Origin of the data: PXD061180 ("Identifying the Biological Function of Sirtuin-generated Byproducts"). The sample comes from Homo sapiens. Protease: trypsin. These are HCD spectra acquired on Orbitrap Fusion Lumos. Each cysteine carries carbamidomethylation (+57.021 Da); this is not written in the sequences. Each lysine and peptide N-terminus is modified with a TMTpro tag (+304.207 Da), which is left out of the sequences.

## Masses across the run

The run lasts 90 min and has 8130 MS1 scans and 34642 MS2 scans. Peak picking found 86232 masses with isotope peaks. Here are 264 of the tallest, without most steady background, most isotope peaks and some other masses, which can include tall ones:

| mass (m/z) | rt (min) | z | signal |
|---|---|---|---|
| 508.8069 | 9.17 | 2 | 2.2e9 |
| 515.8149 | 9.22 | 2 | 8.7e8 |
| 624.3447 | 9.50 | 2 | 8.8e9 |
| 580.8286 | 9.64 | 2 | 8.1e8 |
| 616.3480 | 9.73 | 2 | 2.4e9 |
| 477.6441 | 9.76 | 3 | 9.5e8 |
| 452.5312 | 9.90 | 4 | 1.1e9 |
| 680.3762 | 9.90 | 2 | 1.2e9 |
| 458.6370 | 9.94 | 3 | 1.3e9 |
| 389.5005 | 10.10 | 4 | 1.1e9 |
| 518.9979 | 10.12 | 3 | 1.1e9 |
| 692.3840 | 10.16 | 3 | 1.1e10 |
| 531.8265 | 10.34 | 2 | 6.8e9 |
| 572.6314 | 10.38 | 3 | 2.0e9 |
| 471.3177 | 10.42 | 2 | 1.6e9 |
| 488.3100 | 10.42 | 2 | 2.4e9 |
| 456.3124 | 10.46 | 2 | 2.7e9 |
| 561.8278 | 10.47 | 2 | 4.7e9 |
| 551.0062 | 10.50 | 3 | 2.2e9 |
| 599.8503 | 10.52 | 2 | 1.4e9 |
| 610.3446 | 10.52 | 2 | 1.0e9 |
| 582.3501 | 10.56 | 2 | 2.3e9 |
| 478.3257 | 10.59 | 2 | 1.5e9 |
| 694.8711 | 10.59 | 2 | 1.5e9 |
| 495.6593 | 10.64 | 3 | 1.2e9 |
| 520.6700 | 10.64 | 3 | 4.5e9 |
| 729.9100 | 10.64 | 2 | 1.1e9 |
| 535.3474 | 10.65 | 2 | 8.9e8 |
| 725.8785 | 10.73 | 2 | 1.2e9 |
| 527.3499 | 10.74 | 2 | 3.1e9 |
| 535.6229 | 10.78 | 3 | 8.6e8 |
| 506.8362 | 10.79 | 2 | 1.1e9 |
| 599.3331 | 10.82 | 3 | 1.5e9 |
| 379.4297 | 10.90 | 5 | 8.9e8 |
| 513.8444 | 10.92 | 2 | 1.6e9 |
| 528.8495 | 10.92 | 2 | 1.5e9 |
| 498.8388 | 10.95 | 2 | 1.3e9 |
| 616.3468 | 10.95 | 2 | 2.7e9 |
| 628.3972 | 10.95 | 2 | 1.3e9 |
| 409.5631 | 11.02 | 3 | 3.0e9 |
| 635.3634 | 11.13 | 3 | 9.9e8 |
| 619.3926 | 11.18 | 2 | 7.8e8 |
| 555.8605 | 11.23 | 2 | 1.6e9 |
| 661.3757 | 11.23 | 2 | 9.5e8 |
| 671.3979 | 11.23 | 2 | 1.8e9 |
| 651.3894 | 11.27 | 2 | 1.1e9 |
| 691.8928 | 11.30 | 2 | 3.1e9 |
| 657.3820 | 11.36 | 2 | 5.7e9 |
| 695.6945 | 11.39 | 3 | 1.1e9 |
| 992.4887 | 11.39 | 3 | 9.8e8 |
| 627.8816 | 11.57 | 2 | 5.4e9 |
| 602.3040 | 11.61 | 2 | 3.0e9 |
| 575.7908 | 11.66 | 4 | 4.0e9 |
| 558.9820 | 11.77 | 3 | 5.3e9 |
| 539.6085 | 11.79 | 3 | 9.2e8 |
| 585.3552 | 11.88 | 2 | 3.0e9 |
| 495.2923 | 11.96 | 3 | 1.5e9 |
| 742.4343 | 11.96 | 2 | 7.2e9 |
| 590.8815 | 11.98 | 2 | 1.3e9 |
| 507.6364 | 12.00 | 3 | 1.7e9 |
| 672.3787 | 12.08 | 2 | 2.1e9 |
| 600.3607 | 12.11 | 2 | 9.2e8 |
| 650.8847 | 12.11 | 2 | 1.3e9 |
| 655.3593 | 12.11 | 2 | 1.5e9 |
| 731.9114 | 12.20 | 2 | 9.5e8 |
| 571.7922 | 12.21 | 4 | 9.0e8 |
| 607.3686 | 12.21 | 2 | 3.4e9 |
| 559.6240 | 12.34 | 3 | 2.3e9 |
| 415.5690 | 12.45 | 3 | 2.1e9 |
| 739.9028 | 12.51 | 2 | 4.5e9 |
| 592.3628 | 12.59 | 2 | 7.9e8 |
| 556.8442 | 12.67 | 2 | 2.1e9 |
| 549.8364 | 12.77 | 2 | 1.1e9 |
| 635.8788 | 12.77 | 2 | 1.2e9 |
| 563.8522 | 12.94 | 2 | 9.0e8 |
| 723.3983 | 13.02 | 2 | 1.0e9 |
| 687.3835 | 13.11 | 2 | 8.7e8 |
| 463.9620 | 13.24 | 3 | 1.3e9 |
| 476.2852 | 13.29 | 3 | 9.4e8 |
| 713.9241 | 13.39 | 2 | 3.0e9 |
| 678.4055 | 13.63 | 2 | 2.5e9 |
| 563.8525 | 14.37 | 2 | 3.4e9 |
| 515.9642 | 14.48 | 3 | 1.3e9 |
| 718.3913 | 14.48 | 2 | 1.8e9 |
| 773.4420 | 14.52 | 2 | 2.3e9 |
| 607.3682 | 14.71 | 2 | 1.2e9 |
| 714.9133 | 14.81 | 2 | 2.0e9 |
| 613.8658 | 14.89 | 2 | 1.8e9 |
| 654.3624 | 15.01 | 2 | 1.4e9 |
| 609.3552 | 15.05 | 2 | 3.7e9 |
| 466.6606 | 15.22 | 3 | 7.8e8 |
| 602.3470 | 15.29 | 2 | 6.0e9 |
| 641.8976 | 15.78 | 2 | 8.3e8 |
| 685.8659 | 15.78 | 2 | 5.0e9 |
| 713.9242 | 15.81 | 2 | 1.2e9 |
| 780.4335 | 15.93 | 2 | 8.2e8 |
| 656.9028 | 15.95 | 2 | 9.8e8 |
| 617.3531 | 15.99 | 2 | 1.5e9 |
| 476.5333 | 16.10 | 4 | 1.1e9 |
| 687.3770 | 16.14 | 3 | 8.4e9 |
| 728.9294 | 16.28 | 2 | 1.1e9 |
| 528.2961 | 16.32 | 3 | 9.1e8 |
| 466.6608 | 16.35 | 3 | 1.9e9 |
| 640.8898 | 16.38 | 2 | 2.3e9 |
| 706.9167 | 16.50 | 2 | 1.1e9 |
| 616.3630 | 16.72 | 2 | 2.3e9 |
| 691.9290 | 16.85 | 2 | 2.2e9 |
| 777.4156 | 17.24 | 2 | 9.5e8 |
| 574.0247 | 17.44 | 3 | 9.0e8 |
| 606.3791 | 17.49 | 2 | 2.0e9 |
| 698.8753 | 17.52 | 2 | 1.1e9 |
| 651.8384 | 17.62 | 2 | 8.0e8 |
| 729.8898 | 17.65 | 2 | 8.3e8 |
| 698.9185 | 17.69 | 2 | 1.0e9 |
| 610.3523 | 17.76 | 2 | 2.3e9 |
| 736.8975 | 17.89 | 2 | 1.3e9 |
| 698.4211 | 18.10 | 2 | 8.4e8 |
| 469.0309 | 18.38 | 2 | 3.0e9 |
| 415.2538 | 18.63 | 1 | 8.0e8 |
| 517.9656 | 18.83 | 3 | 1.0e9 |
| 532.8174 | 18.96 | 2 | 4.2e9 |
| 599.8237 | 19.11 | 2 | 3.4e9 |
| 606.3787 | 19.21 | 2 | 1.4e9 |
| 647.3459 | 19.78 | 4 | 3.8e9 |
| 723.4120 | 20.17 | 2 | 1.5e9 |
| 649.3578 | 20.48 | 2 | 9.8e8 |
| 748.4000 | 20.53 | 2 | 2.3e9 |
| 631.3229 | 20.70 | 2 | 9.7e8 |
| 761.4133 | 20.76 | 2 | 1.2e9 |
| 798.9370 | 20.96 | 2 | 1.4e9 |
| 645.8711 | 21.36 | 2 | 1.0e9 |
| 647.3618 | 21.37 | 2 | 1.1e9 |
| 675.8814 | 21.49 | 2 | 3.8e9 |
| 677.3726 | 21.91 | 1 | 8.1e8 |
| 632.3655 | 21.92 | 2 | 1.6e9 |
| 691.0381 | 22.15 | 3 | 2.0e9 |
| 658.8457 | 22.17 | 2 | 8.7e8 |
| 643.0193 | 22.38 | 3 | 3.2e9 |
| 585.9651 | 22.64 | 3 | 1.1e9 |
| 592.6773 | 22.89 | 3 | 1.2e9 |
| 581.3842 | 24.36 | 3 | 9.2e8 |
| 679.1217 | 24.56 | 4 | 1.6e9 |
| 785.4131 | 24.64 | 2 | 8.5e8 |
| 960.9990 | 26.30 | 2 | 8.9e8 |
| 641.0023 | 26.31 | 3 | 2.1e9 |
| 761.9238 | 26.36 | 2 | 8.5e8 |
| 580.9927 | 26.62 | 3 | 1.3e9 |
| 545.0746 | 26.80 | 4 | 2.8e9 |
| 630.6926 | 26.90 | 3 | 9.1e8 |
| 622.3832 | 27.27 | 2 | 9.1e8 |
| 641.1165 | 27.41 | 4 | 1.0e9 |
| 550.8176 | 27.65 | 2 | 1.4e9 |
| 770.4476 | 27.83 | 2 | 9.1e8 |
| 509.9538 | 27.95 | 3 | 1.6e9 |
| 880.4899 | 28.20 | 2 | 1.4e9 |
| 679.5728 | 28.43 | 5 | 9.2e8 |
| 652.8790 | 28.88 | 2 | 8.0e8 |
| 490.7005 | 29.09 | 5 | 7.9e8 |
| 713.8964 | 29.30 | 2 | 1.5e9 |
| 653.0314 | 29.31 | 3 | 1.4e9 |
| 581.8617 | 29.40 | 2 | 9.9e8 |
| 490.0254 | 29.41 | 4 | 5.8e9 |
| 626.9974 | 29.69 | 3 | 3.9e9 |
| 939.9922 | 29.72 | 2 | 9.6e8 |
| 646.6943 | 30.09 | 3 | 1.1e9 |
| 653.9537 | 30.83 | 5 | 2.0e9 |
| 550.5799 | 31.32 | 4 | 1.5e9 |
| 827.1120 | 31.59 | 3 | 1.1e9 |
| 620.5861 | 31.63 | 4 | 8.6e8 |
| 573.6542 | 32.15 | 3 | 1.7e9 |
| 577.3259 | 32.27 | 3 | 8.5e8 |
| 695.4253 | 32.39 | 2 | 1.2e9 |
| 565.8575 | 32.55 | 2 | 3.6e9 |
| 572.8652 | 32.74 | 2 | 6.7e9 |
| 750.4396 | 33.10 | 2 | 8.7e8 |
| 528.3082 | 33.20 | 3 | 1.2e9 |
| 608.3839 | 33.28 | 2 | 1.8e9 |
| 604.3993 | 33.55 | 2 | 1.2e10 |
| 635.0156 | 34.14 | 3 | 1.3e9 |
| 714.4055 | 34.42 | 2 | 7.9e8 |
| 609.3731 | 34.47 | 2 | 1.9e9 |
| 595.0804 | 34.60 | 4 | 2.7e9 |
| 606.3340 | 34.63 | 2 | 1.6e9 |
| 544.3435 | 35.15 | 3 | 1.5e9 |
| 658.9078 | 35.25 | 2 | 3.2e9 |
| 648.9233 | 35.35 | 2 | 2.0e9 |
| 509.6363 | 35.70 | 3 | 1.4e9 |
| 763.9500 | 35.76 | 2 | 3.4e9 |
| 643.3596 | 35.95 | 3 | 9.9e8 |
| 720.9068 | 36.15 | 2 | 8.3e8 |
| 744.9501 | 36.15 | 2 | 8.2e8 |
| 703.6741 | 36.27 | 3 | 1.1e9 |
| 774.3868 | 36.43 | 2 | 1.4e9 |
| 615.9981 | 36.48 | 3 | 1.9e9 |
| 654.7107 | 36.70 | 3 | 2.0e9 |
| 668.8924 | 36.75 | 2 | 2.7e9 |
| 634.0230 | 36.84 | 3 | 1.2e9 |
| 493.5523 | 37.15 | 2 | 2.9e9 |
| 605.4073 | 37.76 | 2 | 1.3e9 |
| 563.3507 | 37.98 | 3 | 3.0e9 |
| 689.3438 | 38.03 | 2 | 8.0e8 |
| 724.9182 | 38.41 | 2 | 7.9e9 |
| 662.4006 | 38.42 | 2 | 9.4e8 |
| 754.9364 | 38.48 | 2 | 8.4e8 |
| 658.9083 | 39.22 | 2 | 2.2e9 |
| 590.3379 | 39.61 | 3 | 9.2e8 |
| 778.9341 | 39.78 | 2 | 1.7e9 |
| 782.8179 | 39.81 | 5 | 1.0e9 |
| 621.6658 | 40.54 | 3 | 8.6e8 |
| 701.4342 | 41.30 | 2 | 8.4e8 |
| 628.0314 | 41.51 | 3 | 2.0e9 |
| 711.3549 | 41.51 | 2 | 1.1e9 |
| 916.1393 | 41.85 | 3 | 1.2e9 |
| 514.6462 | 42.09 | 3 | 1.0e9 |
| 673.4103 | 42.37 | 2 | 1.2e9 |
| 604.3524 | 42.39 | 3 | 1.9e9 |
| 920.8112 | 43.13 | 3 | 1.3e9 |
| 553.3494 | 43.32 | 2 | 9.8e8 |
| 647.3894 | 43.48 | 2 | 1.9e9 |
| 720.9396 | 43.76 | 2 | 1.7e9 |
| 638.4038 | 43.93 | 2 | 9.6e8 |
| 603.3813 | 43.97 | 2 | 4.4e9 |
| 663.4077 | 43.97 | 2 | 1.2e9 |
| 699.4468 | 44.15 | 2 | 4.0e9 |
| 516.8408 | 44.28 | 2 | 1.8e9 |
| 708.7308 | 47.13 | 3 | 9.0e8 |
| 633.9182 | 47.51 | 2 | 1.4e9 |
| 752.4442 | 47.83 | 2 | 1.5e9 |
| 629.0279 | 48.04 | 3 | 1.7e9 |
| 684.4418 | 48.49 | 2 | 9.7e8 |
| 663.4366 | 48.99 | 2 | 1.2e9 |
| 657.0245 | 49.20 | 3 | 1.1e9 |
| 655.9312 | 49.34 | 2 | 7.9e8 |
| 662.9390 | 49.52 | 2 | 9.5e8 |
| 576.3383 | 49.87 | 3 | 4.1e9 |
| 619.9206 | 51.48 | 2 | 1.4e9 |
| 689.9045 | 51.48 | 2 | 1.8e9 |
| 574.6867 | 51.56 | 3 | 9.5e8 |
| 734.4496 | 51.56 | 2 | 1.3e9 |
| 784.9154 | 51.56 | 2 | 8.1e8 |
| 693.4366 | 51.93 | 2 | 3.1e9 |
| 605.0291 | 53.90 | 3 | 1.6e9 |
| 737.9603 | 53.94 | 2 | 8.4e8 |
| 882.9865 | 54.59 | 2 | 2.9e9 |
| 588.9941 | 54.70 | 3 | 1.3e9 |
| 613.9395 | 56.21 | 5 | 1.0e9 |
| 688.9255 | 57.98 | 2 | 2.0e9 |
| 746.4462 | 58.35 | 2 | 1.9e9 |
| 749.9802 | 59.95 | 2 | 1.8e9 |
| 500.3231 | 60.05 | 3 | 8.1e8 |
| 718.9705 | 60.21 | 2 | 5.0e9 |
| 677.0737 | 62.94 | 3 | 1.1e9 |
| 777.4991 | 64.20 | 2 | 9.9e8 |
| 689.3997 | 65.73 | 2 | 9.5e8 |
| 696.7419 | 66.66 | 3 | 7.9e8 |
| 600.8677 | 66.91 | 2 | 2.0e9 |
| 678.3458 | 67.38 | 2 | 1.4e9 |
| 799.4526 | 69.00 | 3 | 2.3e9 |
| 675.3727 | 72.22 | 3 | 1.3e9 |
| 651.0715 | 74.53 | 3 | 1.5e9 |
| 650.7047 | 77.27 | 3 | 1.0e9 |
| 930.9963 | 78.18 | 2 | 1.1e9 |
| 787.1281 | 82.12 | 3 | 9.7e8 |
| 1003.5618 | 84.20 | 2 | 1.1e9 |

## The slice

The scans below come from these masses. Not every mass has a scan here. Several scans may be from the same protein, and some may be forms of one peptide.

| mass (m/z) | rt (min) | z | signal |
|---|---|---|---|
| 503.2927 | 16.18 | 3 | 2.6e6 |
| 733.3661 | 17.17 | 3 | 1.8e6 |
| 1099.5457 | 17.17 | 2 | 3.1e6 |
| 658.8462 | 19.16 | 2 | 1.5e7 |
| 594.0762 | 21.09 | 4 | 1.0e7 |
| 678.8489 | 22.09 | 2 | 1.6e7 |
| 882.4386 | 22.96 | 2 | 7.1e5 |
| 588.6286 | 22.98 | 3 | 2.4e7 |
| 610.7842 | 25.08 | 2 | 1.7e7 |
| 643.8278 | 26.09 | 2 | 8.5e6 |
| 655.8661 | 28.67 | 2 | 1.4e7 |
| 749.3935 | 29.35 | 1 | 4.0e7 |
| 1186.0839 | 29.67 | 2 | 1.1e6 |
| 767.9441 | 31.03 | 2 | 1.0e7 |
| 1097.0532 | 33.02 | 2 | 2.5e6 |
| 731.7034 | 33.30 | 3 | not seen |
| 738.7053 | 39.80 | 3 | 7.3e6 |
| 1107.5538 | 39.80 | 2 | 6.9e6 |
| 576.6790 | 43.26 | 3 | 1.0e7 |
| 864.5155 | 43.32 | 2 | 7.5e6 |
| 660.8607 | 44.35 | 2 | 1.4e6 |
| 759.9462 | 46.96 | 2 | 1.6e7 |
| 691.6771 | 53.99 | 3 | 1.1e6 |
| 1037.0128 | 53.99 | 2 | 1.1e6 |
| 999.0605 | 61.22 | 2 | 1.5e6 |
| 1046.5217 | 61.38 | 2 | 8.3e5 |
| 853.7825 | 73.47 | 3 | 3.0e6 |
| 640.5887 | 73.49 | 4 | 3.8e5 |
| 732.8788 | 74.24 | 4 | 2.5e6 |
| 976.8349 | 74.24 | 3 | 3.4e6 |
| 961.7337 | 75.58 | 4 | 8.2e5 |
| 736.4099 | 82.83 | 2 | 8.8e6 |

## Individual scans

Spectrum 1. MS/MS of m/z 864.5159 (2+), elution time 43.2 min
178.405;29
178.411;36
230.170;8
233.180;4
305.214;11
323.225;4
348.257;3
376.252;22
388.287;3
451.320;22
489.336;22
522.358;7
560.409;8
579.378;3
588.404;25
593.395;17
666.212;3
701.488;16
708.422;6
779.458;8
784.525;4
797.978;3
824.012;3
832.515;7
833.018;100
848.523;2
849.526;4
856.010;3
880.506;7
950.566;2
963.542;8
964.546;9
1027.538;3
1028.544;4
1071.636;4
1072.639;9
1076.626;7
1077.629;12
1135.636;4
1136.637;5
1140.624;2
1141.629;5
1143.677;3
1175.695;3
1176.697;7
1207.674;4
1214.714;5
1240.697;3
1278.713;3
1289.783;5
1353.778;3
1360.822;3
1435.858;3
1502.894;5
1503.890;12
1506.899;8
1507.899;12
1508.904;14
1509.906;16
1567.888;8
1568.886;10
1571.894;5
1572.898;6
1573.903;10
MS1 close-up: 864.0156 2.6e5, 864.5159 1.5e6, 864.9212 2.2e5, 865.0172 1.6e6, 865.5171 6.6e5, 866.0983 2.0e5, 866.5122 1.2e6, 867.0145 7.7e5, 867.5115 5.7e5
Rank 1: ALVLM(+15.99)TADAAK (99%)
Fragment ions: 305.214 -> tag ion, 348.257 -> a1, 376.252 -> b1, 451.320 -> y1, 489.336 -> b2, 522.358 -> y2, 560.409 -> a3, 588.404 -> b3, 593.395 -> y3, 701.488 -> b4, 708.422 -> y4, 779.458 -> y5, 784.525 -> b5-CH4SO, 832.515 -> p-CH4SO^2+, 848.523 -> b5, 880.506 -> y6, 963.542 -> y7-CH4SO, 964.546 -> y7-CH4SO iso1, 1027.538 -> y7, 1071.636 -> b8-CH4SO, 1076.626 -> y8-CH4SO, 1135.636 -> b8, 1136.637 -> b8 iso1, 1140.624 -> y8, 1175.695 -> y9-CH4SO

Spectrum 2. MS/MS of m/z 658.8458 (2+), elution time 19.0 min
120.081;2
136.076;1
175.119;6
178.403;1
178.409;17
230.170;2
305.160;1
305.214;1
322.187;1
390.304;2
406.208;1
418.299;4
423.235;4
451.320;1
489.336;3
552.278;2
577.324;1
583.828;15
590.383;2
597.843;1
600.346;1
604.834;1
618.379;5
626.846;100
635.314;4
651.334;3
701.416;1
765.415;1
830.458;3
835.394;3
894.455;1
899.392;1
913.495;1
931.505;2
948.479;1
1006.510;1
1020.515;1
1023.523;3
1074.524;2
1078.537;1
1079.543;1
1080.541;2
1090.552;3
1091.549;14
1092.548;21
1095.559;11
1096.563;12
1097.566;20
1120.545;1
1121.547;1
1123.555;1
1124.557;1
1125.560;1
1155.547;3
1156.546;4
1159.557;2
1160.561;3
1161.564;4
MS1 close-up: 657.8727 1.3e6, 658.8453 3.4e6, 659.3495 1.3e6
Rank 1: LAEM(+15.99)ETFR (90%)
Fragment ions: 120.081 -> F immonium, 175.119 -> y1, 305.160 -> y2-NH3, 305.214 -> tag ion, 322.187 -> y2, 390.304 -> a1, 406.208 -> y3-NH3, 418.299 -> b1, 423.235 -> y3, 489.336 -> b2, 552.278 -> y4, 590.383 -> a3, 618.379 -> b3, 626.846 -> p-CH4SO^2+, 635.314 -> y5-CH4SO, 701.416 -> b4-CH4SO, 765.415 -> b4, 830.458 -> b5-CH4SO, 835.394 -> y7-CH4SO, 894.455 -> b5, 899.392 -> y7, 931.505 -> b6-CH4SO, 1124.557 -> b7-H2O, 1125.560 -> b7-H2O iso1

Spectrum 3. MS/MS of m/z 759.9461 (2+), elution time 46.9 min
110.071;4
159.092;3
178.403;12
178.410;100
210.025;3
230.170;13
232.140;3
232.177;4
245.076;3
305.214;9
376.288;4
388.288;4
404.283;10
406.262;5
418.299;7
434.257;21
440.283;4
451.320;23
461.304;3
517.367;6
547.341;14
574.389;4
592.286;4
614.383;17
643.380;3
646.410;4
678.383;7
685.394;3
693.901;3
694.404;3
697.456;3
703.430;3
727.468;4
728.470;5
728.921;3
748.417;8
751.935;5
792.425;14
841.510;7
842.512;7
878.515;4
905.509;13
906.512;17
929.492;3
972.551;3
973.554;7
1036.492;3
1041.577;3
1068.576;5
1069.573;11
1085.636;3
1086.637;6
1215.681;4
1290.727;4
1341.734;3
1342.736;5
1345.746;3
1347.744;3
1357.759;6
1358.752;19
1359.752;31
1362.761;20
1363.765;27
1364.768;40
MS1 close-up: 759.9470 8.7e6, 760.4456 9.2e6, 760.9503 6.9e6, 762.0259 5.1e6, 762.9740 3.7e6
Rank 1: ELMNIYK (99%)
Fragment ions: 305.214 -> tag ion, 406.262 -> a1, 434.257 -> b1, 451.320 -> y1, 547.341 -> b2, 614.383 -> y2, 678.383 -> b3, 727.468 -> y3, 792.425 -> b4, 841.510 -> y4, 842.512 -> y4 iso1, 905.509 -> b5, 972.551 -> y5, 1068.576 -> b6, 1085.636 -> y6

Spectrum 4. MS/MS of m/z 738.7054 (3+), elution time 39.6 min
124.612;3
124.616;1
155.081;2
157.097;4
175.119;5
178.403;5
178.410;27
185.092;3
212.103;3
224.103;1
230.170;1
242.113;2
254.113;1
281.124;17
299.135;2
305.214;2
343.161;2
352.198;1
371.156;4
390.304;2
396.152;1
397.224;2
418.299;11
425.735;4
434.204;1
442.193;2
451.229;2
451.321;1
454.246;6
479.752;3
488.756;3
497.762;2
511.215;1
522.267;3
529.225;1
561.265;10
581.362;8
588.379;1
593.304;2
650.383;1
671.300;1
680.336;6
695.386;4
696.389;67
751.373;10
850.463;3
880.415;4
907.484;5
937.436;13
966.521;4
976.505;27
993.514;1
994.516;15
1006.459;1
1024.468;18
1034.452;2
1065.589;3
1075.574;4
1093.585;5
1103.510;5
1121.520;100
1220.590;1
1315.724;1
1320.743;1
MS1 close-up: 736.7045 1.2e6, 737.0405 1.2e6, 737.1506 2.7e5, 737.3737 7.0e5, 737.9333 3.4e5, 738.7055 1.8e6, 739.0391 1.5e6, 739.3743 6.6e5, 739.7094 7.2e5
Rank 1: IYDPGGSVPSGEASAAFER (99%)
Fragment ions: 155.081 -> internal-PG, 157.097 -> internal-PS-CO, 175.119 -> y1, 185.092 -> internal-PS, 212.103 -> internal-PGG, 224.103 -> internal-PSG-H2O, 242.113 -> internal-PSG, 299.135 -> internal-PGGS, 305.214 -> tag ion, 371.156 -> internal-PSGE, 390.304 -> a1, 418.299 -> b1, 434.204 -> y3-NH3, 442.193 -> internal-PSGEA, 451.229 -> y3, 522.267 -> y4, 529.225 -> internal-PSGEAS, 561.265 -> y11^2+, 581.362 -> b2, 593.304 -> y5, 680.336 -> y6, 696.389 -> b3, 751.373 -> y7, 850.463 -> b5, 880.415 -> y8, 907.484 -> b6, 937.436 -> y9, 966.521 -> a7, 976.505 -> b7-H2O, 994.516 -> b7, 1006.459 -> y10-H2O, 1024.468 -> y10, 1065.589 -> a8, 1075.574 -> b8-H2O, 1093.585 -> b8, 1103.510 -> y11-H2O, 1121.520 -> y11, 1220.590 -> y12

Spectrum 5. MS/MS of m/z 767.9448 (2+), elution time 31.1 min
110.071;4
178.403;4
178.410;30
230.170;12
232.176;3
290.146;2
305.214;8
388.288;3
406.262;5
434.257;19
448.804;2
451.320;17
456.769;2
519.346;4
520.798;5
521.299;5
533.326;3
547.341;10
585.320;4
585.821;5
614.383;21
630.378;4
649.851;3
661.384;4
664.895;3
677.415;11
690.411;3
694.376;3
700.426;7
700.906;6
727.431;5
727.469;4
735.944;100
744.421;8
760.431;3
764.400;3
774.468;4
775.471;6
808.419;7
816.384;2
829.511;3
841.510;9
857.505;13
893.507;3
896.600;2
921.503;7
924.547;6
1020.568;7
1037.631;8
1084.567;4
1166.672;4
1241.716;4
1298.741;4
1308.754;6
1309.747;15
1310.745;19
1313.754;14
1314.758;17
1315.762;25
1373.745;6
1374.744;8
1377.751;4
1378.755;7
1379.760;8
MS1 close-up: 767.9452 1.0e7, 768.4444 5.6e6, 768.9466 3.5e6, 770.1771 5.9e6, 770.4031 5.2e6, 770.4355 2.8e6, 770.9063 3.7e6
Against scan 3, the neutral mass is about 16.00 Da heavier. Recurring here: that scan's b1, b2, y1, y2, y3 and y4. Shifted by that mass: that scan's b3 to 694.376, b4 to 808.419, b5 to 921.503, b6 to 1084.567.
Rank 1: ELM(+15.99)NIYK (99%)
Fragment ions: 305.214 -> tag ion, 406.262 -> a1, 434.257 -> b1, 451.320 -> y1, 519.346 -> a2, 547.341 -> b2, 614.383 -> y2, 630.378 -> b3-CH4SO, 694.376 -> b3, 727.469 -> y3, 735.944 -> p-CH4SO^2+, 744.421 -> b4-CH4SO, 808.419 -> b4, 841.510 -> y4, 857.505 -> b5-CH4SO, 893.507 -> a5, 921.503 -> b5, 924.547 -> y5-CH4SO, 1020.568 -> b6-CH4SO, 1037.631 -> y6-CH4SO, 1084.567 -> b6

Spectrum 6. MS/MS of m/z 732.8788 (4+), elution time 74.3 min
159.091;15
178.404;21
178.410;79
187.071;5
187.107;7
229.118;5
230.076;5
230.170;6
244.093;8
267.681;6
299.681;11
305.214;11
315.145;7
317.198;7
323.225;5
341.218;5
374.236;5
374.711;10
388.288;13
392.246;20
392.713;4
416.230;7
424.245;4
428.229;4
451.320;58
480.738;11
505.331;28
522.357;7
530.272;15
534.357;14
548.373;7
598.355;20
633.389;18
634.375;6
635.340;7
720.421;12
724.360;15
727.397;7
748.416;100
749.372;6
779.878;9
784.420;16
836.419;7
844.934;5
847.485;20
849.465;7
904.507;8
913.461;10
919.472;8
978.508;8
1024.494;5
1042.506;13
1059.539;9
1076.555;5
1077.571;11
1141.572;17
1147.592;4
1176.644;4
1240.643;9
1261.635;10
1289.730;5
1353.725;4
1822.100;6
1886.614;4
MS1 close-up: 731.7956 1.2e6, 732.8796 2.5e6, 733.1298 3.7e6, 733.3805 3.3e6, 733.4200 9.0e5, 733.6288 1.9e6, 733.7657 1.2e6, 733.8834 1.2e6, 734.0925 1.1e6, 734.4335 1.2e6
Rank 1: SLQDVGGDANWQLVVEEGEM(+15.99)K (99%)
Fragment ions: 159.091 -> W immonium, 187.071 -> internal-DA, 229.118 -> internal-VE, 230.076 -> internal-GGD, 244.093 -> internal-QD, 267.681 -> y2-CH4SO^2+, 299.681 -> y2^2+, 305.214 -> tag ion, 315.145 -> internal-WQ, 341.218 -> internal-QLV, 392.246 -> b1, 392.713 -> y4^2+, 428.229 -> internal-WQL, 451.320 -> y1, 505.331 -> b2, 534.357 -> y2-CH4SO, 598.355 -> y2, 633.389 -> b3, 720.421 -> a4, 727.397 -> y3, 748.416 -> b4, 784.420 -> y4, 847.485 -> b5, 849.465 -> y5-CH4SO, 904.507 -> b6, 913.461 -> y5, 978.508 -> y6-CH4SO, 1024.494 -> y6-H2O, 1042.506 -> y6, 1076.555 -> b8, 1077.571 -> y7-CH4SO, 1141.572 -> y7, 1147.592 -> b9, 1176.644 -> y8-CH4SO, 1240.643 -> y8, 1261.635 -> b10, 1289.730 -> y9-CH4SO, 1353.725 -> y9

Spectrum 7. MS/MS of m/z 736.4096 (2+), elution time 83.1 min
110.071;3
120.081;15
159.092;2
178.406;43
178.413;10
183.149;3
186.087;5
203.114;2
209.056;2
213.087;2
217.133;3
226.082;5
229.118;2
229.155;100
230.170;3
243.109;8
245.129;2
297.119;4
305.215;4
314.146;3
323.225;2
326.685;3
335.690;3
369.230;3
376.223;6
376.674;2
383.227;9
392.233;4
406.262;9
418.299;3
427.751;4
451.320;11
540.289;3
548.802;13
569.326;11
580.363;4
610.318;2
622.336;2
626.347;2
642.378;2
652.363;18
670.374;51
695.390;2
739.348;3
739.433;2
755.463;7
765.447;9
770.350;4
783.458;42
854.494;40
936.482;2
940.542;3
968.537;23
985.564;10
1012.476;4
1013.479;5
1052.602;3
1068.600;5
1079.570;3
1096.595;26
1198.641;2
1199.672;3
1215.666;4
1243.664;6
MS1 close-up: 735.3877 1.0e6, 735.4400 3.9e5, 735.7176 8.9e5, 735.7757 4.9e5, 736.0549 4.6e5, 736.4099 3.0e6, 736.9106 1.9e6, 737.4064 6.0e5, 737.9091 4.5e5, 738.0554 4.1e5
Rank 1: TYTIANQFPL (99%)
Fragment ions: 120.081 -> F immonium, 186.087 -> internal-AN, 217.133 -> internal-FP-CO, 229.155 -> y2, 243.109 -> internal-NQ, 245.129 -> internal-FP, 305.215 -> tag ion, 314.146 -> internal-ANQ, 376.223 -> y3, 406.262 -> b1, 569.326 -> b2, 642.378 -> a3, 652.363 -> b3-H2O, 670.374 -> b3, 755.463 -> a4, 765.447 -> b4-H2O, 783.458 -> b4, 854.494 -> b5, 940.542 -> a6, 968.537 -> b6, 1068.600 -> a7, 1079.570 -> b7-NH3, 1096.595 -> b7, 1215.666 -> a8, 1243.664 -> b8

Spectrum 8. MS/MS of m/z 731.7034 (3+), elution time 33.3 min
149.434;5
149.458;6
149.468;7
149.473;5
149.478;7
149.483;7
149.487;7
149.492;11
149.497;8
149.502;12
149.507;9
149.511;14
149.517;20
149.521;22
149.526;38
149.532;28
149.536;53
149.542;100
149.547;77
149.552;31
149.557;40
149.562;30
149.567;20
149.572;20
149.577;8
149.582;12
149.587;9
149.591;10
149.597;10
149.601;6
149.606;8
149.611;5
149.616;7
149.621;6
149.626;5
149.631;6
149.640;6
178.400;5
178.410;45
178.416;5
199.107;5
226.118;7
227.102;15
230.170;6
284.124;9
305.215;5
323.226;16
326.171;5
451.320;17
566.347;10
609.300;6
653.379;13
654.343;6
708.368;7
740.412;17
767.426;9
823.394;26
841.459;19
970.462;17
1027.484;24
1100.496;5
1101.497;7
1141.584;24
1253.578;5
Rank 1: CGSVDFGPEVTSSDK (99%)
Fragment ions: 305.215 -> tag ion, 451.320 -> y1, 566.347 -> y2, 609.300 -> b3, 653.379 -> y3, 708.368 -> b4, 740.412 -> y4, 823.394 -> b5, 841.459 -> y5, 970.462 -> b6, 1027.484 -> b7, 1253.578 -> b9

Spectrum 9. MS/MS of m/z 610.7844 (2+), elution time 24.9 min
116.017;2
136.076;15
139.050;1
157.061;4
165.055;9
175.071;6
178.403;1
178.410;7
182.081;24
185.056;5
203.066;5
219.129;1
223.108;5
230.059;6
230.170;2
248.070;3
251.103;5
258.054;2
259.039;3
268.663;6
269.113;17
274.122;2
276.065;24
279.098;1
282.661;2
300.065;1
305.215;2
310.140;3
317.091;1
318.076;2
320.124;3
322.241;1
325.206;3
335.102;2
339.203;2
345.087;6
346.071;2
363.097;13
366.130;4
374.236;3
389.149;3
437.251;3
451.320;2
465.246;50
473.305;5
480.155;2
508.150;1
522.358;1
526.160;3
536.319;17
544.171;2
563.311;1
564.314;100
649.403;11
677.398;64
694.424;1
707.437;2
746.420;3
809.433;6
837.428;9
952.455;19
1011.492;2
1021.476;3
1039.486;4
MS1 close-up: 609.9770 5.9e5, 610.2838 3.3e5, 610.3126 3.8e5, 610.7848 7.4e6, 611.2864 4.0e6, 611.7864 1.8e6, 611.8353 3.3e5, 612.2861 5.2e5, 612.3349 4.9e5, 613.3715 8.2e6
Rank 1: CVICDSY (99%)
Fragment ions: 136.076 -> Y immonium, 175.071 -> internal-DS-CO, 182.081 -> y1, 185.056 -> internal-DS-H2O, 203.066 -> internal-DS, 248.070 -> internal-CD-CO, 251.103 -> y2-H2O, 269.113 -> y2, 274.122 -> internal-IC, 276.065 -> internal-CD, 305.215 -> tag ion, 345.087 -> internal-CDS-H2O, 363.097 -> internal-CDS, 366.130 -> y3-H2O, 389.149 -> internal-ICD, 437.251 -> a1, 465.246 -> b1, 526.160 -> y4-H2O, 536.319 -> a2, 544.171 -> y4, 564.314 -> b2, 649.403 -> a3, 677.398 -> b3, 809.433 -> a4, 837.428 -> b4, 952.455 -> b5, 1011.492 -> a6, 1021.476 -> b6-H2O, 1039.486 -> b6

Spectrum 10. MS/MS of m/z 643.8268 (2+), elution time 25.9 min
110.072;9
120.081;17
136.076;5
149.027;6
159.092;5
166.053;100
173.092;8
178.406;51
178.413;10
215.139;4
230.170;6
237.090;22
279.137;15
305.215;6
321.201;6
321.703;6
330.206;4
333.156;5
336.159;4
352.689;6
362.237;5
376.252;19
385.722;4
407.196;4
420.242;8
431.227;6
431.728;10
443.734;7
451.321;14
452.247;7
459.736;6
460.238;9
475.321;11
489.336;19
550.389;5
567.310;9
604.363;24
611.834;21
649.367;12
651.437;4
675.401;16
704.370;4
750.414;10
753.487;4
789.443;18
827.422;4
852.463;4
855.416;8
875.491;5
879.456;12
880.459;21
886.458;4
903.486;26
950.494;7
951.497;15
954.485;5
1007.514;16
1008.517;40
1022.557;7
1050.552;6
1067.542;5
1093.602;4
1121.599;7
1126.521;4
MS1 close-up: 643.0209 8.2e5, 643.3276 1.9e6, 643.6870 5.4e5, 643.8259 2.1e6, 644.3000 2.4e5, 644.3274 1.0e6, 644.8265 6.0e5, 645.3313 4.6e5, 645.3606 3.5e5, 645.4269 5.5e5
Rank 1: GLEANNFAM(+15.99) (90%)
Fragment ions: 120.081 -> F immonium, 166.053 -> y1, 173.092 -> y2-CH4SO, 237.090 -> y2, 305.215 -> tag ion, 333.156 -> internal-NFA, 362.237 -> b1, 475.321 -> b2, 604.363 -> b3, 675.401 -> b4, 789.443 -> b5, 875.491 -> a6, 886.458 -> b6-NH3, 903.486 -> b6, 1022.557 -> a7, 1050.552 -> b7, 1093.602 -> a8, 1121.599 -> b8

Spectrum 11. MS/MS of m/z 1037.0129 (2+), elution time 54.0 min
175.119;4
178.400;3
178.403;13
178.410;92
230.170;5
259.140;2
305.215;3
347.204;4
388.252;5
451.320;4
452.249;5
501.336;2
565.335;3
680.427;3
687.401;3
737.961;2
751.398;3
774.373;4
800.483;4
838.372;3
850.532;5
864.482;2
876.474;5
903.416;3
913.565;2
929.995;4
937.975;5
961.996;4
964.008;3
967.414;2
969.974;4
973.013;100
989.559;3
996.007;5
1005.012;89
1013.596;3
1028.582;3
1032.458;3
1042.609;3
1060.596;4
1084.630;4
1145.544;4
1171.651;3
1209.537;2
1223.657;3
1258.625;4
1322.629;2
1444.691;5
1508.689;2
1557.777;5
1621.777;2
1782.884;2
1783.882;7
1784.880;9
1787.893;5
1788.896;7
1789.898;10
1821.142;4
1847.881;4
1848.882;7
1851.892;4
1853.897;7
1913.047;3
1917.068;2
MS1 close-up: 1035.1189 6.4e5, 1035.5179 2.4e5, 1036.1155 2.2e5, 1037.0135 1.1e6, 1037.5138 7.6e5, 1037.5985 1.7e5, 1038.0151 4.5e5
Rank 1: M(+15.99)LGELLEESQM(+15.99)EATR (90%)
Fragment ions: 175.119 -> y1, 259.140 -> y2-NH3, 305.215 -> tag ion, 347.204 -> y3, 452.249 -> b1, 501.336 -> b2-CH4SO, 565.335 -> b2, 687.401 -> b4-CH4SO, 751.398 -> b4, 774.373 -> y7-CH4SO, 800.483 -> b5-CH4SO, 838.372 -> y7, 864.482 -> b5, 903.416 -> y8-CH4SO, 913.565 -> b6-CH4SO, 967.414 -> y8, 1005.012 -> p-CH4SO^2+, 1032.458 -> y9-CH4SO, 1042.609 -> b7-CH4SO, 1145.544 -> y10-CH4SO, 1171.651 -> b8-CH4SO, 1209.537 -> y10, 1258.625 -> y11-CH4SO, 1322.629 -> y11, 1444.691 -> y13-CH4SO, 1508.689 -> y13, 1557.777 -> y14-CH4SO, 1621.777 -> y14

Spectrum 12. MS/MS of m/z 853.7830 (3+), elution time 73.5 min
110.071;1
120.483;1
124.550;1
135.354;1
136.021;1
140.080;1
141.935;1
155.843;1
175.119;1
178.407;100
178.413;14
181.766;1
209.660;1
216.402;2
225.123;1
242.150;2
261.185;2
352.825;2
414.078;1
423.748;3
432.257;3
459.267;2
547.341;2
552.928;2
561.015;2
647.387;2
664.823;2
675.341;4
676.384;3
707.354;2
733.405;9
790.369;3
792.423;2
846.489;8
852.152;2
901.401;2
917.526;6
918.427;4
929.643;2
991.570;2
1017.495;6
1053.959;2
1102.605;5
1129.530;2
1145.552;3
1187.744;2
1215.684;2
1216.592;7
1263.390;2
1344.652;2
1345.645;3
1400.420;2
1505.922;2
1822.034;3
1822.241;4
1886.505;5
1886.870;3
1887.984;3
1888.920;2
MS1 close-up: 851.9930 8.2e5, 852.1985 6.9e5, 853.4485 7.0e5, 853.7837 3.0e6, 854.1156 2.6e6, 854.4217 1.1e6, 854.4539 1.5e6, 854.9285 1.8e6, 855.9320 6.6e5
Rank 1: ELEGLAGQLQAQVQDNEGLSR (99%)
Fragment ions: 175.119 -> y1, 242.150 -> internal-GLA, 432.257 -> y4, 547.341 -> b2, 675.341 -> y6, 676.384 -> b3, 733.405 -> b4, 790.369 -> y7, 846.489 -> b5, 901.401 -> y8-NH3, 917.526 -> b6, 918.427 -> y8, 1017.495 -> y9, 1102.605 -> b8, 1145.552 -> y10, 1215.684 -> b9, 1216.592 -> y11, 1344.652 -> y12

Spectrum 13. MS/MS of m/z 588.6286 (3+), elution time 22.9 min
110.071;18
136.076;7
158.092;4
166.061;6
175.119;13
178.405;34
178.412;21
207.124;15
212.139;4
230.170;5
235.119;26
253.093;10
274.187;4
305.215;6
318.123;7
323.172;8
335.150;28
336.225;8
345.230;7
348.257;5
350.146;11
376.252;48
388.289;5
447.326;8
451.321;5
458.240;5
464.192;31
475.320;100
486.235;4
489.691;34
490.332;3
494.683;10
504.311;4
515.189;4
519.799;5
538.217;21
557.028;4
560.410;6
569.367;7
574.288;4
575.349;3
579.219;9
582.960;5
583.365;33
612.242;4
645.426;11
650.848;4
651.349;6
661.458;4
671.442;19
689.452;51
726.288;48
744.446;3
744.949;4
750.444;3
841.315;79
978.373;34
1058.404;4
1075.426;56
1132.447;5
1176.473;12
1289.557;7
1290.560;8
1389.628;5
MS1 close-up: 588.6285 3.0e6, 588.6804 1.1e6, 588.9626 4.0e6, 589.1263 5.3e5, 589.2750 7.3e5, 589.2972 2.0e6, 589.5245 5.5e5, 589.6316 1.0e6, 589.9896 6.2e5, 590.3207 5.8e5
Rank 1: AVITPHDFDECR (99%)
Fragment ions: 110.071 -> H immonium, 158.092 -> y1-NH3, 175.119 -> y1, 207.124 -> internal-PH-CO, 235.119 -> internal-PH, 253.093 -> internal-HD, 305.215 -> tag ion, 318.123 -> y2-NH3, 335.150 -> y2, 348.257 -> a1, 350.146 -> internal-PHD, 376.252 -> b1, 447.326 -> a2, 464.192 -> y3, 475.320 -> b2, 489.691 -> y7^2+, 515.189 -> internal-HDFD, 519.799 -> b7^2+, 538.217 -> y8^2+, 560.410 -> a3, 579.219 -> y4, 612.242 -> internal-PHDFD, 650.848 -> b9^2+, 661.458 -> a4, 671.442 -> b4-H2O, 689.452 -> b4, 726.288 -> y5, 841.315 -> y6, 978.373 -> y7, 1058.404 -> y8-NH3, 1075.426 -> y8, 1176.473 -> y9, 1289.557 -> y10, 1290.560 -> y10 iso1

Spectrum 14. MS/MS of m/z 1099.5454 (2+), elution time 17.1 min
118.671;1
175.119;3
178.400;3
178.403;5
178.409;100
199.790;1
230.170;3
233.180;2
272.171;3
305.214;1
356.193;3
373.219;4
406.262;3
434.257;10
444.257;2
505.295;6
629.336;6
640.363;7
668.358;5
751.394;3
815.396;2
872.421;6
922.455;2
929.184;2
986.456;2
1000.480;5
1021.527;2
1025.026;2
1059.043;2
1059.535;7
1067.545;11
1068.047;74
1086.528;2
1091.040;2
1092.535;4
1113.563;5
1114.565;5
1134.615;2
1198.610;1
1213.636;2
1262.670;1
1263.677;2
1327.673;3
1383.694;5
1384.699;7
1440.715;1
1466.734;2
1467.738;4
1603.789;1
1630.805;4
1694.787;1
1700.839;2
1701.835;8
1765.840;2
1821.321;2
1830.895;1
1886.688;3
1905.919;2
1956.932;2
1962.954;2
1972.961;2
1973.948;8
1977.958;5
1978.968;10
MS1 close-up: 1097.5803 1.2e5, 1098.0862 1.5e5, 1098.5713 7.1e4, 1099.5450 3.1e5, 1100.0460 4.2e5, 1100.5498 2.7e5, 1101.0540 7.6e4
Rank 1: EAYM(+15.99)GNVLQGGEGQAPTR (99%)
Fragment ions: 175.119 -> y1, 305.214 -> tag ion, 356.193 -> y3-NH3, 373.219 -> y3, 406.262 -> a1, 434.257 -> b1, 444.257 -> y4, 505.295 -> b2, 629.336 -> y6, 640.363 -> a3, 668.358 -> b3, 751.394 -> b4-CH4SO, 815.396 -> b4, 872.421 -> b5, 922.455 -> b6-CH4SO, 986.456 -> b6, 1000.480 -> y10, 1021.527 -> b7-CH4SO, 1067.545 -> p-CH4SO^2+, 1091.040 -> p-NH3^2+, 1113.563 -> y11, 1114.565 -> y11 iso1, 1134.615 -> b8-CH4SO, 1198.610 -> b8, 1262.670 -> b9-CH4SO, 1263.677 -> b9-CH4SO iso1, 1383.694 -> b10, 1384.699 -> b10 iso1, 1440.715 -> b11, 1466.734 -> y15-CH4SO, 1700.839 -> y17-CH4SO

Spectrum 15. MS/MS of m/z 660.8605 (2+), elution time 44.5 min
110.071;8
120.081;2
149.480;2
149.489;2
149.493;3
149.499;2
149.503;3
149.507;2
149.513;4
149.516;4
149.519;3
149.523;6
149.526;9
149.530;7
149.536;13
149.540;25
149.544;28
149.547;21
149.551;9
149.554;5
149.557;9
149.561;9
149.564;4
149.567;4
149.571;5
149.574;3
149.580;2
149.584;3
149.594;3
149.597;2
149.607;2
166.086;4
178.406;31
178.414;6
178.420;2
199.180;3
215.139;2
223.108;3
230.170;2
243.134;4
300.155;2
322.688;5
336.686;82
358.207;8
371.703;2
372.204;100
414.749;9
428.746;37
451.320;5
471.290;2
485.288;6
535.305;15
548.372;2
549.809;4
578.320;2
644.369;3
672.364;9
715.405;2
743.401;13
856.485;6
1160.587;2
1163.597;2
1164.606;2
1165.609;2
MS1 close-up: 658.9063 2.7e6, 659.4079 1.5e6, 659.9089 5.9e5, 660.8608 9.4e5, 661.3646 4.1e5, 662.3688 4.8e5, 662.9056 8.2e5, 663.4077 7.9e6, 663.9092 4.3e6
Rank 1: TEHALLEGF (99%)
Fragment ions: 110.071 -> H immonium, 120.081 -> F immonium, 166.086 -> y1, 223.108 -> y2, 300.155 -> internal-LEG, 372.204 -> b4^2+, 428.746 -> b5^2+, 485.288 -> b6^2+, 535.305 -> b2, 549.809 -> b7^2+, 578.320 -> y5, 644.369 -> a3, 672.364 -> b3, 715.405 -> a4, 743.401 -> b4, 856.485 -> b5

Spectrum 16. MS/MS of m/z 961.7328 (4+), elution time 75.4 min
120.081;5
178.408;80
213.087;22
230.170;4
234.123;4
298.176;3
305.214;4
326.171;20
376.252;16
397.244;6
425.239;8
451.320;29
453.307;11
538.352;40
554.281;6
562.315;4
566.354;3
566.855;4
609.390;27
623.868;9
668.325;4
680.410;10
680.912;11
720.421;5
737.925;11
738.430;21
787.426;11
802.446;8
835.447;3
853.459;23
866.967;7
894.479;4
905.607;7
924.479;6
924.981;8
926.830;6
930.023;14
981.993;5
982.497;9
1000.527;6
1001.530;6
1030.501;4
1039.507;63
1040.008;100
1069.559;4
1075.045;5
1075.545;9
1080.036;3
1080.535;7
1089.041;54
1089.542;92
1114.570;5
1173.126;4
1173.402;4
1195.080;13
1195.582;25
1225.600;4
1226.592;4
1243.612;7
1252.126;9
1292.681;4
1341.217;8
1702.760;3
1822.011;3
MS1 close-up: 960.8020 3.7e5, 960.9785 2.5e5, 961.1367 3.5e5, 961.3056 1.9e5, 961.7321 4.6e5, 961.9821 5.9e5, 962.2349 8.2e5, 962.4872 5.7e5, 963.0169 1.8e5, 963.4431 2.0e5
Rank 1: APKPEDIDEEDDDVPDLVENFDEASK (99%)
Fragment ions: 120.081 -> F immonium, 213.087 -> internal-PD, 305.214 -> tag ion, 326.171 -> internal-PDL, 376.252 -> b1, 425.239 -> internal-VPDL, 451.320 -> y1, 453.307 -> b3^2+, 538.352 -> y2, 554.281 -> internal-PDLVE, 566.354 -> b5^2+, 566.855 -> b5^2+ iso1, 609.390 -> y3, 623.868 -> b6^2+, 668.325 -> internal-PDLVEN, 680.410 -> b7^2+, 680.912 -> b7^2+ iso1, 720.421 -> y4-H2O, 737.925 -> b8^2+, 738.430 -> y4, 802.446 -> b9^2+, 835.447 -> y5-H2O, 853.459 -> y5, 866.967 -> b10^2+, 905.607 -> b3, 924.479 -> b11^2+, 924.981 -> b11^2+ iso1, 981.993 -> b12^2+, 982.497 -> b12^2+ iso1, 1000.527 -> y6, 1001.530 -> y6 iso1, 1030.501 -> b13-H2O^2+, 1039.507 -> b13^2+, 1040.008 -> b13^2+ iso1, 1080.036 -> b14-H2O^2+, 1080.535 -> b14-NH3^2+, 1089.041 -> b14^2+, 1089.542 -> b14^2+ iso1, 1114.570 -> y7, 1195.080 -> b16^2+, 1195.582 -> b16^2+ iso1, 1225.600 -> y8-H2O, 1226.592 -> y8-NH3, 1243.612 -> y8

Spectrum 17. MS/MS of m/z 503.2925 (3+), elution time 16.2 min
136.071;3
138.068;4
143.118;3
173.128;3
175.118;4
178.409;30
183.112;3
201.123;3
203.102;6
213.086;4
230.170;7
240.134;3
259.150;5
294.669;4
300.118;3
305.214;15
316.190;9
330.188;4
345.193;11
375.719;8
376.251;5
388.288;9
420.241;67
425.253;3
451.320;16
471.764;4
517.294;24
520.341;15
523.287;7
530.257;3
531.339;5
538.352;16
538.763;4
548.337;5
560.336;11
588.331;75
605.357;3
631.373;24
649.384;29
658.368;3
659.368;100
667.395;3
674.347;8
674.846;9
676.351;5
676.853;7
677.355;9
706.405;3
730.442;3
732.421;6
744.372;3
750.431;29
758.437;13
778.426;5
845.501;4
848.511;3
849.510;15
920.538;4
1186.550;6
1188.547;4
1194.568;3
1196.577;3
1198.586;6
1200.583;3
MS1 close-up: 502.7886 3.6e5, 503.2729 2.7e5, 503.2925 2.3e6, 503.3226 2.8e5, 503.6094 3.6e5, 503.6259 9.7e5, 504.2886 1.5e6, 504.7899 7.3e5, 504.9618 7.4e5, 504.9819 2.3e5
Rank 1: unidentified

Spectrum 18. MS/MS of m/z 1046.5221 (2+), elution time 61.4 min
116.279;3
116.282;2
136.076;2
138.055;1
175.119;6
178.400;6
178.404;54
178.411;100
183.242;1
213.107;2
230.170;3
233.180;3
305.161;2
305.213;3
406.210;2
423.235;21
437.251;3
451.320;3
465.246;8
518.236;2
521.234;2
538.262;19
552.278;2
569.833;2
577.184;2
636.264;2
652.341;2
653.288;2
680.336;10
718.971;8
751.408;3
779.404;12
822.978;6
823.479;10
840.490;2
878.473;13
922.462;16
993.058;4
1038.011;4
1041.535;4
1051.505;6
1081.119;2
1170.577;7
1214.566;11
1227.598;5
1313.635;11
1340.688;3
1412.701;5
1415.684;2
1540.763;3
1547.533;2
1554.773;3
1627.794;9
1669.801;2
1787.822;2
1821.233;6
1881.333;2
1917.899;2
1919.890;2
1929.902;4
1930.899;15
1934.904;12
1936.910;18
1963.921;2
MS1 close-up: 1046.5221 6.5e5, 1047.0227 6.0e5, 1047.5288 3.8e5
Rank 1: CSQVVYEGLVDDTFR (99%)
Fragment ions: 136.076 -> Y immonium, 175.119 -> y1, 305.161 -> y2-NH3, 305.213 -> tag ion, 406.210 -> y3-NH3, 423.235 -> y3, 437.251 -> a1, 465.246 -> b1, 521.234 -> y4-NH3, 538.262 -> y4, 552.278 -> b2, 636.264 -> y5-NH3, 652.341 -> a3, 653.288 -> y5, 680.336 -> b3, 751.408 -> a4, 779.404 -> b4, 878.473 -> b5, 922.462 -> y8, 1038.011 -> p-NH3^2+, 1041.535 -> b6, 1051.505 -> y9, 1170.577 -> b7, 1214.566 -> y10, 1227.598 -> b8, 1313.635 -> y11, 1340.688 -> b9, 1412.701 -> y12, 1540.763 -> y13, 1554.773 -> b11, 1627.794 -> y14, 1669.801 -> b12

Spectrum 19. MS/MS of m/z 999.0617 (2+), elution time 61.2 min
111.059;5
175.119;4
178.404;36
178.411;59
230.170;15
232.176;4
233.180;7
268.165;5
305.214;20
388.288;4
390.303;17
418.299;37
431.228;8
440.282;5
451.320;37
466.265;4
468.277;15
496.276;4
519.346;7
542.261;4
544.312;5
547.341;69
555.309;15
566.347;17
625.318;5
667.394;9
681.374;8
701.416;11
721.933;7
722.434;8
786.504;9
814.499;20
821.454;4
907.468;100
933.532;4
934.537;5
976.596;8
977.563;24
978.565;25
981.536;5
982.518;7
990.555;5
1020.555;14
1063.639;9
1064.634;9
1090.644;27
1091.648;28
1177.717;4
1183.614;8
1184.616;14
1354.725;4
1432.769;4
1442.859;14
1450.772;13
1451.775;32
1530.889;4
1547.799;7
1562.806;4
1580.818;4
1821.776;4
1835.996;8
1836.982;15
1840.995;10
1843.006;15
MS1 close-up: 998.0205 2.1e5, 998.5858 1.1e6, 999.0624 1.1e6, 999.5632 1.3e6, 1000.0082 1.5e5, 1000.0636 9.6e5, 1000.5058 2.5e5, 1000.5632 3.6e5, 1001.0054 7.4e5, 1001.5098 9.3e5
Rank 1: not identified

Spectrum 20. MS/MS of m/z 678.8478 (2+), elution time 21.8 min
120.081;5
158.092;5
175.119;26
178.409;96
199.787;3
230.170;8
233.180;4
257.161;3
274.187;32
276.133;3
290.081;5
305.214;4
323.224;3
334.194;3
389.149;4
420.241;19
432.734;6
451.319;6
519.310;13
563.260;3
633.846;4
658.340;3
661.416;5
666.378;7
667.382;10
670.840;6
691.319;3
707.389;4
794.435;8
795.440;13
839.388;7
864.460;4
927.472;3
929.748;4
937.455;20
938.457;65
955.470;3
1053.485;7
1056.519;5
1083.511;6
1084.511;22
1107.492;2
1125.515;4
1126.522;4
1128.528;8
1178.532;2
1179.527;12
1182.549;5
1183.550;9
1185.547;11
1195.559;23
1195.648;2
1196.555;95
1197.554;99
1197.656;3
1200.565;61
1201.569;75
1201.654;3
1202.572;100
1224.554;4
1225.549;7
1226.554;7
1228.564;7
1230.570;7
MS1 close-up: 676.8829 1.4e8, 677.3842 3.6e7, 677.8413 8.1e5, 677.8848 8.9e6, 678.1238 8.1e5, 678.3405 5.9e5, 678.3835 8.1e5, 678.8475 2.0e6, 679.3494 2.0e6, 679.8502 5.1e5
Rank 1: DVFQCEVR (90%)
Fragment ions: 120.081 -> F immonium, 158.092 -> y1-NH3, 175.119 -> y1, 257.161 -> y2-NH3, 274.187 -> y2, 305.214 -> tag ion, 420.241 -> b1, 519.310 -> b2, 563.260 -> y4, 666.378 -> b3, 691.319 -> y5, 794.435 -> b4, 937.455 -> y7, 1083.511 -> b6

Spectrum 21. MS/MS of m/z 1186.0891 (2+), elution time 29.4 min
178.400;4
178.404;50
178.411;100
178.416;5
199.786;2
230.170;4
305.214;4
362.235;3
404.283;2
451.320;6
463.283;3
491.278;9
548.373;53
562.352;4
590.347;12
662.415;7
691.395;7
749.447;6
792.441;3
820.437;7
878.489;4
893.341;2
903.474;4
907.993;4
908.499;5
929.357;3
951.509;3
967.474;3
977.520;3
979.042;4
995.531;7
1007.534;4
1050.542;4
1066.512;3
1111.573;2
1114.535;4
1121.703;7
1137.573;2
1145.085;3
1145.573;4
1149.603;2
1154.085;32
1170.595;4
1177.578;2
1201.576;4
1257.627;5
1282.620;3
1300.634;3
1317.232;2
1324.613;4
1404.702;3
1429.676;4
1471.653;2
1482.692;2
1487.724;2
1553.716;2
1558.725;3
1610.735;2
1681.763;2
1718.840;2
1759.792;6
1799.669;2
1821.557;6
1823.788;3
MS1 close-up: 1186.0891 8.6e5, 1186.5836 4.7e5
Rank 1: GEVTEM(+15.99)FSYEESNPK (99%)
Fragment ions: 305.214 -> tag ion, 362.235 -> b1, 451.320 -> y1, 463.283 -> a2, 491.278 -> b2, 548.373 -> y2, 562.352 -> a3, 590.347 -> b3, 662.415 -> y3, 691.395 -> b4, 749.447 -> y4, 792.441 -> a5, 820.437 -> b5, 878.489 -> y5, 903.474 -> b6-CH4SO, 967.474 -> b6, 1007.534 -> y6, 1050.542 -> b7-CH4SO, 1114.535 -> b7, 1137.573 -> b8-CH4SO, 1154.085 -> p-CH4SO^2+, 1170.595 -> y7, 1177.578 -> p-NH3^2+, 1201.576 -> b8, 1257.627 -> y8, 1300.634 -> b9-CH4SO, 1404.702 -> y9, 1429.676 -> b10-CH4SO, 1487.724 -> y10-CH4SO, 1558.725 -> b11-CH4SO, 1759.792 -> b13-CH4SO, 1823.788 -> b13

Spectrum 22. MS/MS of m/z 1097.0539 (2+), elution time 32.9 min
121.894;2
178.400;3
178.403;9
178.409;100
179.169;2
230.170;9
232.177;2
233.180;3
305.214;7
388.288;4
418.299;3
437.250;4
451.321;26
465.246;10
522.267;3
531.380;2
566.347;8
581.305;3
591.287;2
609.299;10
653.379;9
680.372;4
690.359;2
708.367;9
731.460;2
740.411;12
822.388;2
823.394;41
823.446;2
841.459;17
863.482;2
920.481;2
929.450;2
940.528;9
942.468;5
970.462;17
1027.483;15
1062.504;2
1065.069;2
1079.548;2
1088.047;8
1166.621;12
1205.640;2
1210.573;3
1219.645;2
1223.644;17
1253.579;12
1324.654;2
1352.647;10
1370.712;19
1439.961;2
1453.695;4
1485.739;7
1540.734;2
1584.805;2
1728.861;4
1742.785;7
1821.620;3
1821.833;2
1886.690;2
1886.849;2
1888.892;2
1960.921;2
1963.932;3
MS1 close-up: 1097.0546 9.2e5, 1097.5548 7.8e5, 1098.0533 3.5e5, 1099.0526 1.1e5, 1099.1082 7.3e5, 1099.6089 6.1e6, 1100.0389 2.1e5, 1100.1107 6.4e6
The same neutral mass as scan 8, at another charge and at about the same time. Shared peaks include scan 8's b6, b7, b9, y1, y2, y3, y4 and y5.
Rank 1: CGSVDFGPEVTSSDK (99%)
Fragment ions: 305.214 -> tag ion, 437.250 -> a1, 451.321 -> y1, 465.246 -> b1, 522.267 -> b2, 566.347 -> y2, 581.305 -> a3, 591.287 -> b3-H2O, 609.299 -> b3, 653.379 -> y3, 680.372 -> a4, 690.359 -> b4-H2O, 708.367 -> b4, 740.411 -> y4, 823.394 -> b5, 823.446 -> y5-H2O, 841.459 -> y5, 940.528 -> y6, 942.468 -> a6, 970.462 -> b6, 1027.483 -> b7, 1088.047 -> p-H2O^2+, 1166.621 -> y8, 1205.640 -> y9-H2O, 1223.644 -> y9, 1253.579 -> b9, 1324.654 -> a10, 1352.647 -> b10, 1370.712 -> y10, 1453.695 -> b11, 1485.739 -> y11, 1540.734 -> b12, 1584.805 -> y12, 1728.861 -> y14, 1742.785 -> b14

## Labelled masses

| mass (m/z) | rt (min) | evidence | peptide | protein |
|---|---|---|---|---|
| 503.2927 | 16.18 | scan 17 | no label | - |
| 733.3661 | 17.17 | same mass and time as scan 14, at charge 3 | EAYM(+15.99)GNVLQGGEGQAPTR | ACAT1 |
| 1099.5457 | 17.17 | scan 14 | EAYM(+15.99)GNVLQGGEGQAPTR | ACAT1 |
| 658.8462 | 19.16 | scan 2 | LAEM(+15.99)ETFR | CERT1 |
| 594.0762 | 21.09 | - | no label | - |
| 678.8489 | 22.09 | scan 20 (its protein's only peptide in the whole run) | DVFQCEVR | SERPINE2 (rests on one peptide) |
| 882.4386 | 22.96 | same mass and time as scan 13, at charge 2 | AVITPHDFDECR | CERT1 |
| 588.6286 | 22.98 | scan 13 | AVITPHDFDECR | CERT1 |
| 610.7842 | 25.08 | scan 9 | CVICDSY | PHF5A |
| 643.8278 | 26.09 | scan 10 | GLEANNFAM(+15.99) | HM13 |
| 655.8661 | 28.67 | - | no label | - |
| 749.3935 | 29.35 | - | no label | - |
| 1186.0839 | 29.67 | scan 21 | GEVTEM(+15.99)FSYEESNPK | HM13 |
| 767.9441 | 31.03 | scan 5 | ELM(+15.99)NIYK | FARSB |
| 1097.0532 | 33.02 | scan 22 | CGSVDFGPEVTSSDK | VPS33B |
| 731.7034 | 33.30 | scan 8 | CGSVDFGPEVTSSDK | VPS33B |
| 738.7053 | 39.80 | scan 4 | IYDPGGSVPSGEASAAFER | TNIP1 |
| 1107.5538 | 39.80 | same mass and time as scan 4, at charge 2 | IYDPGGSVPSGEASAAFER | TNIP1 |
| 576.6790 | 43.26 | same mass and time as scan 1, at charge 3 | ALVLM(+15.99)TADAAK | ACAT1 |
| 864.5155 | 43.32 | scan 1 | ALVLM(+15.99)TADAAK | ACAT1 |
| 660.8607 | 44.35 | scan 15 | TEHALLEGF | VPS33B |
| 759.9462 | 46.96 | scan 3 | ELMNIYK | FARSB |
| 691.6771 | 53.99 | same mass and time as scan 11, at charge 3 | M(+15.99)LGELLEESQM(+15.99)EATR | TNIP1 |
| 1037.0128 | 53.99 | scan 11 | M(+15.99)LGELLEESQM(+15.99)EATR | TNIP1 |
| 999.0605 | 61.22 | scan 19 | no label | - |
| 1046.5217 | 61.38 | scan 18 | CSQVVYEGLVDDTFR | VPS33B |
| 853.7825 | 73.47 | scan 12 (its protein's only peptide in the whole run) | ELEGLAGQLQAQVQDNEGLSR | GOLGA2 (rests on one peptide) |
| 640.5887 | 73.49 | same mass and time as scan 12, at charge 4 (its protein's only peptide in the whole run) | ELEGLAGQLQAQVQDNEGLSR | GOLGA2 (rests on one peptide) |
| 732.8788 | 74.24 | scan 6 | SLQDVGGDANWQLVVEEGEM(+15.99)K | CERT1 |
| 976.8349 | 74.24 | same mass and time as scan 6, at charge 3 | SLQDVGGDANWQLVVEEGEM(+15.99)K | CERT1 |
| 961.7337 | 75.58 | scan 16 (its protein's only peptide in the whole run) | APKPEDIDEEDDDVPDLVENFDEASK | BTF3L4 (rests on one peptide) |
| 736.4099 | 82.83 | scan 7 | TYTIANQFPL | FARSB |

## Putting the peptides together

- Scans 1 and 14: 2 peptides of Acetyl-CoA acetyltransferase, mitochondrial (ACAT1, P24752). These scans cover residues 88-105 and 292-302 of its 427 residues.
- Scans 2, 6 and 13: 3 peptides of Ceramide transfer protein (CERT1, Q9Y5P4). These scans cover residues 74-85, 161-168 and 408-428 of its 624 residues.
- Scans 3, 5 and 7: 2 peptides of Phenylalanine--tRNA ligase beta subunit (FARSB, Q9NSD9). These scans cover residues 196-202 and 384-393 of its 589 residues.
- Scans 4 and 11: 2 peptides of TNFAIP3-interacting protein 1 (TNIP1, Q15025). These scans cover residues 9-27 and 44-58 of its 636 residues.
- Scans 8, 15, 18 and 22: 3 peptides of Vacuolar protein sorting-associated protein 33B (VPS33B, Q9H267). These scans cover residues 242-256, 259-273 and 366-374 of its 617 residues.
- Scans 10 and 21: 2 peptides of Signal peptide peptidase (HM13, Q8TCT9). These scans cover residues 252-260 and 338-352 of its 377 residues.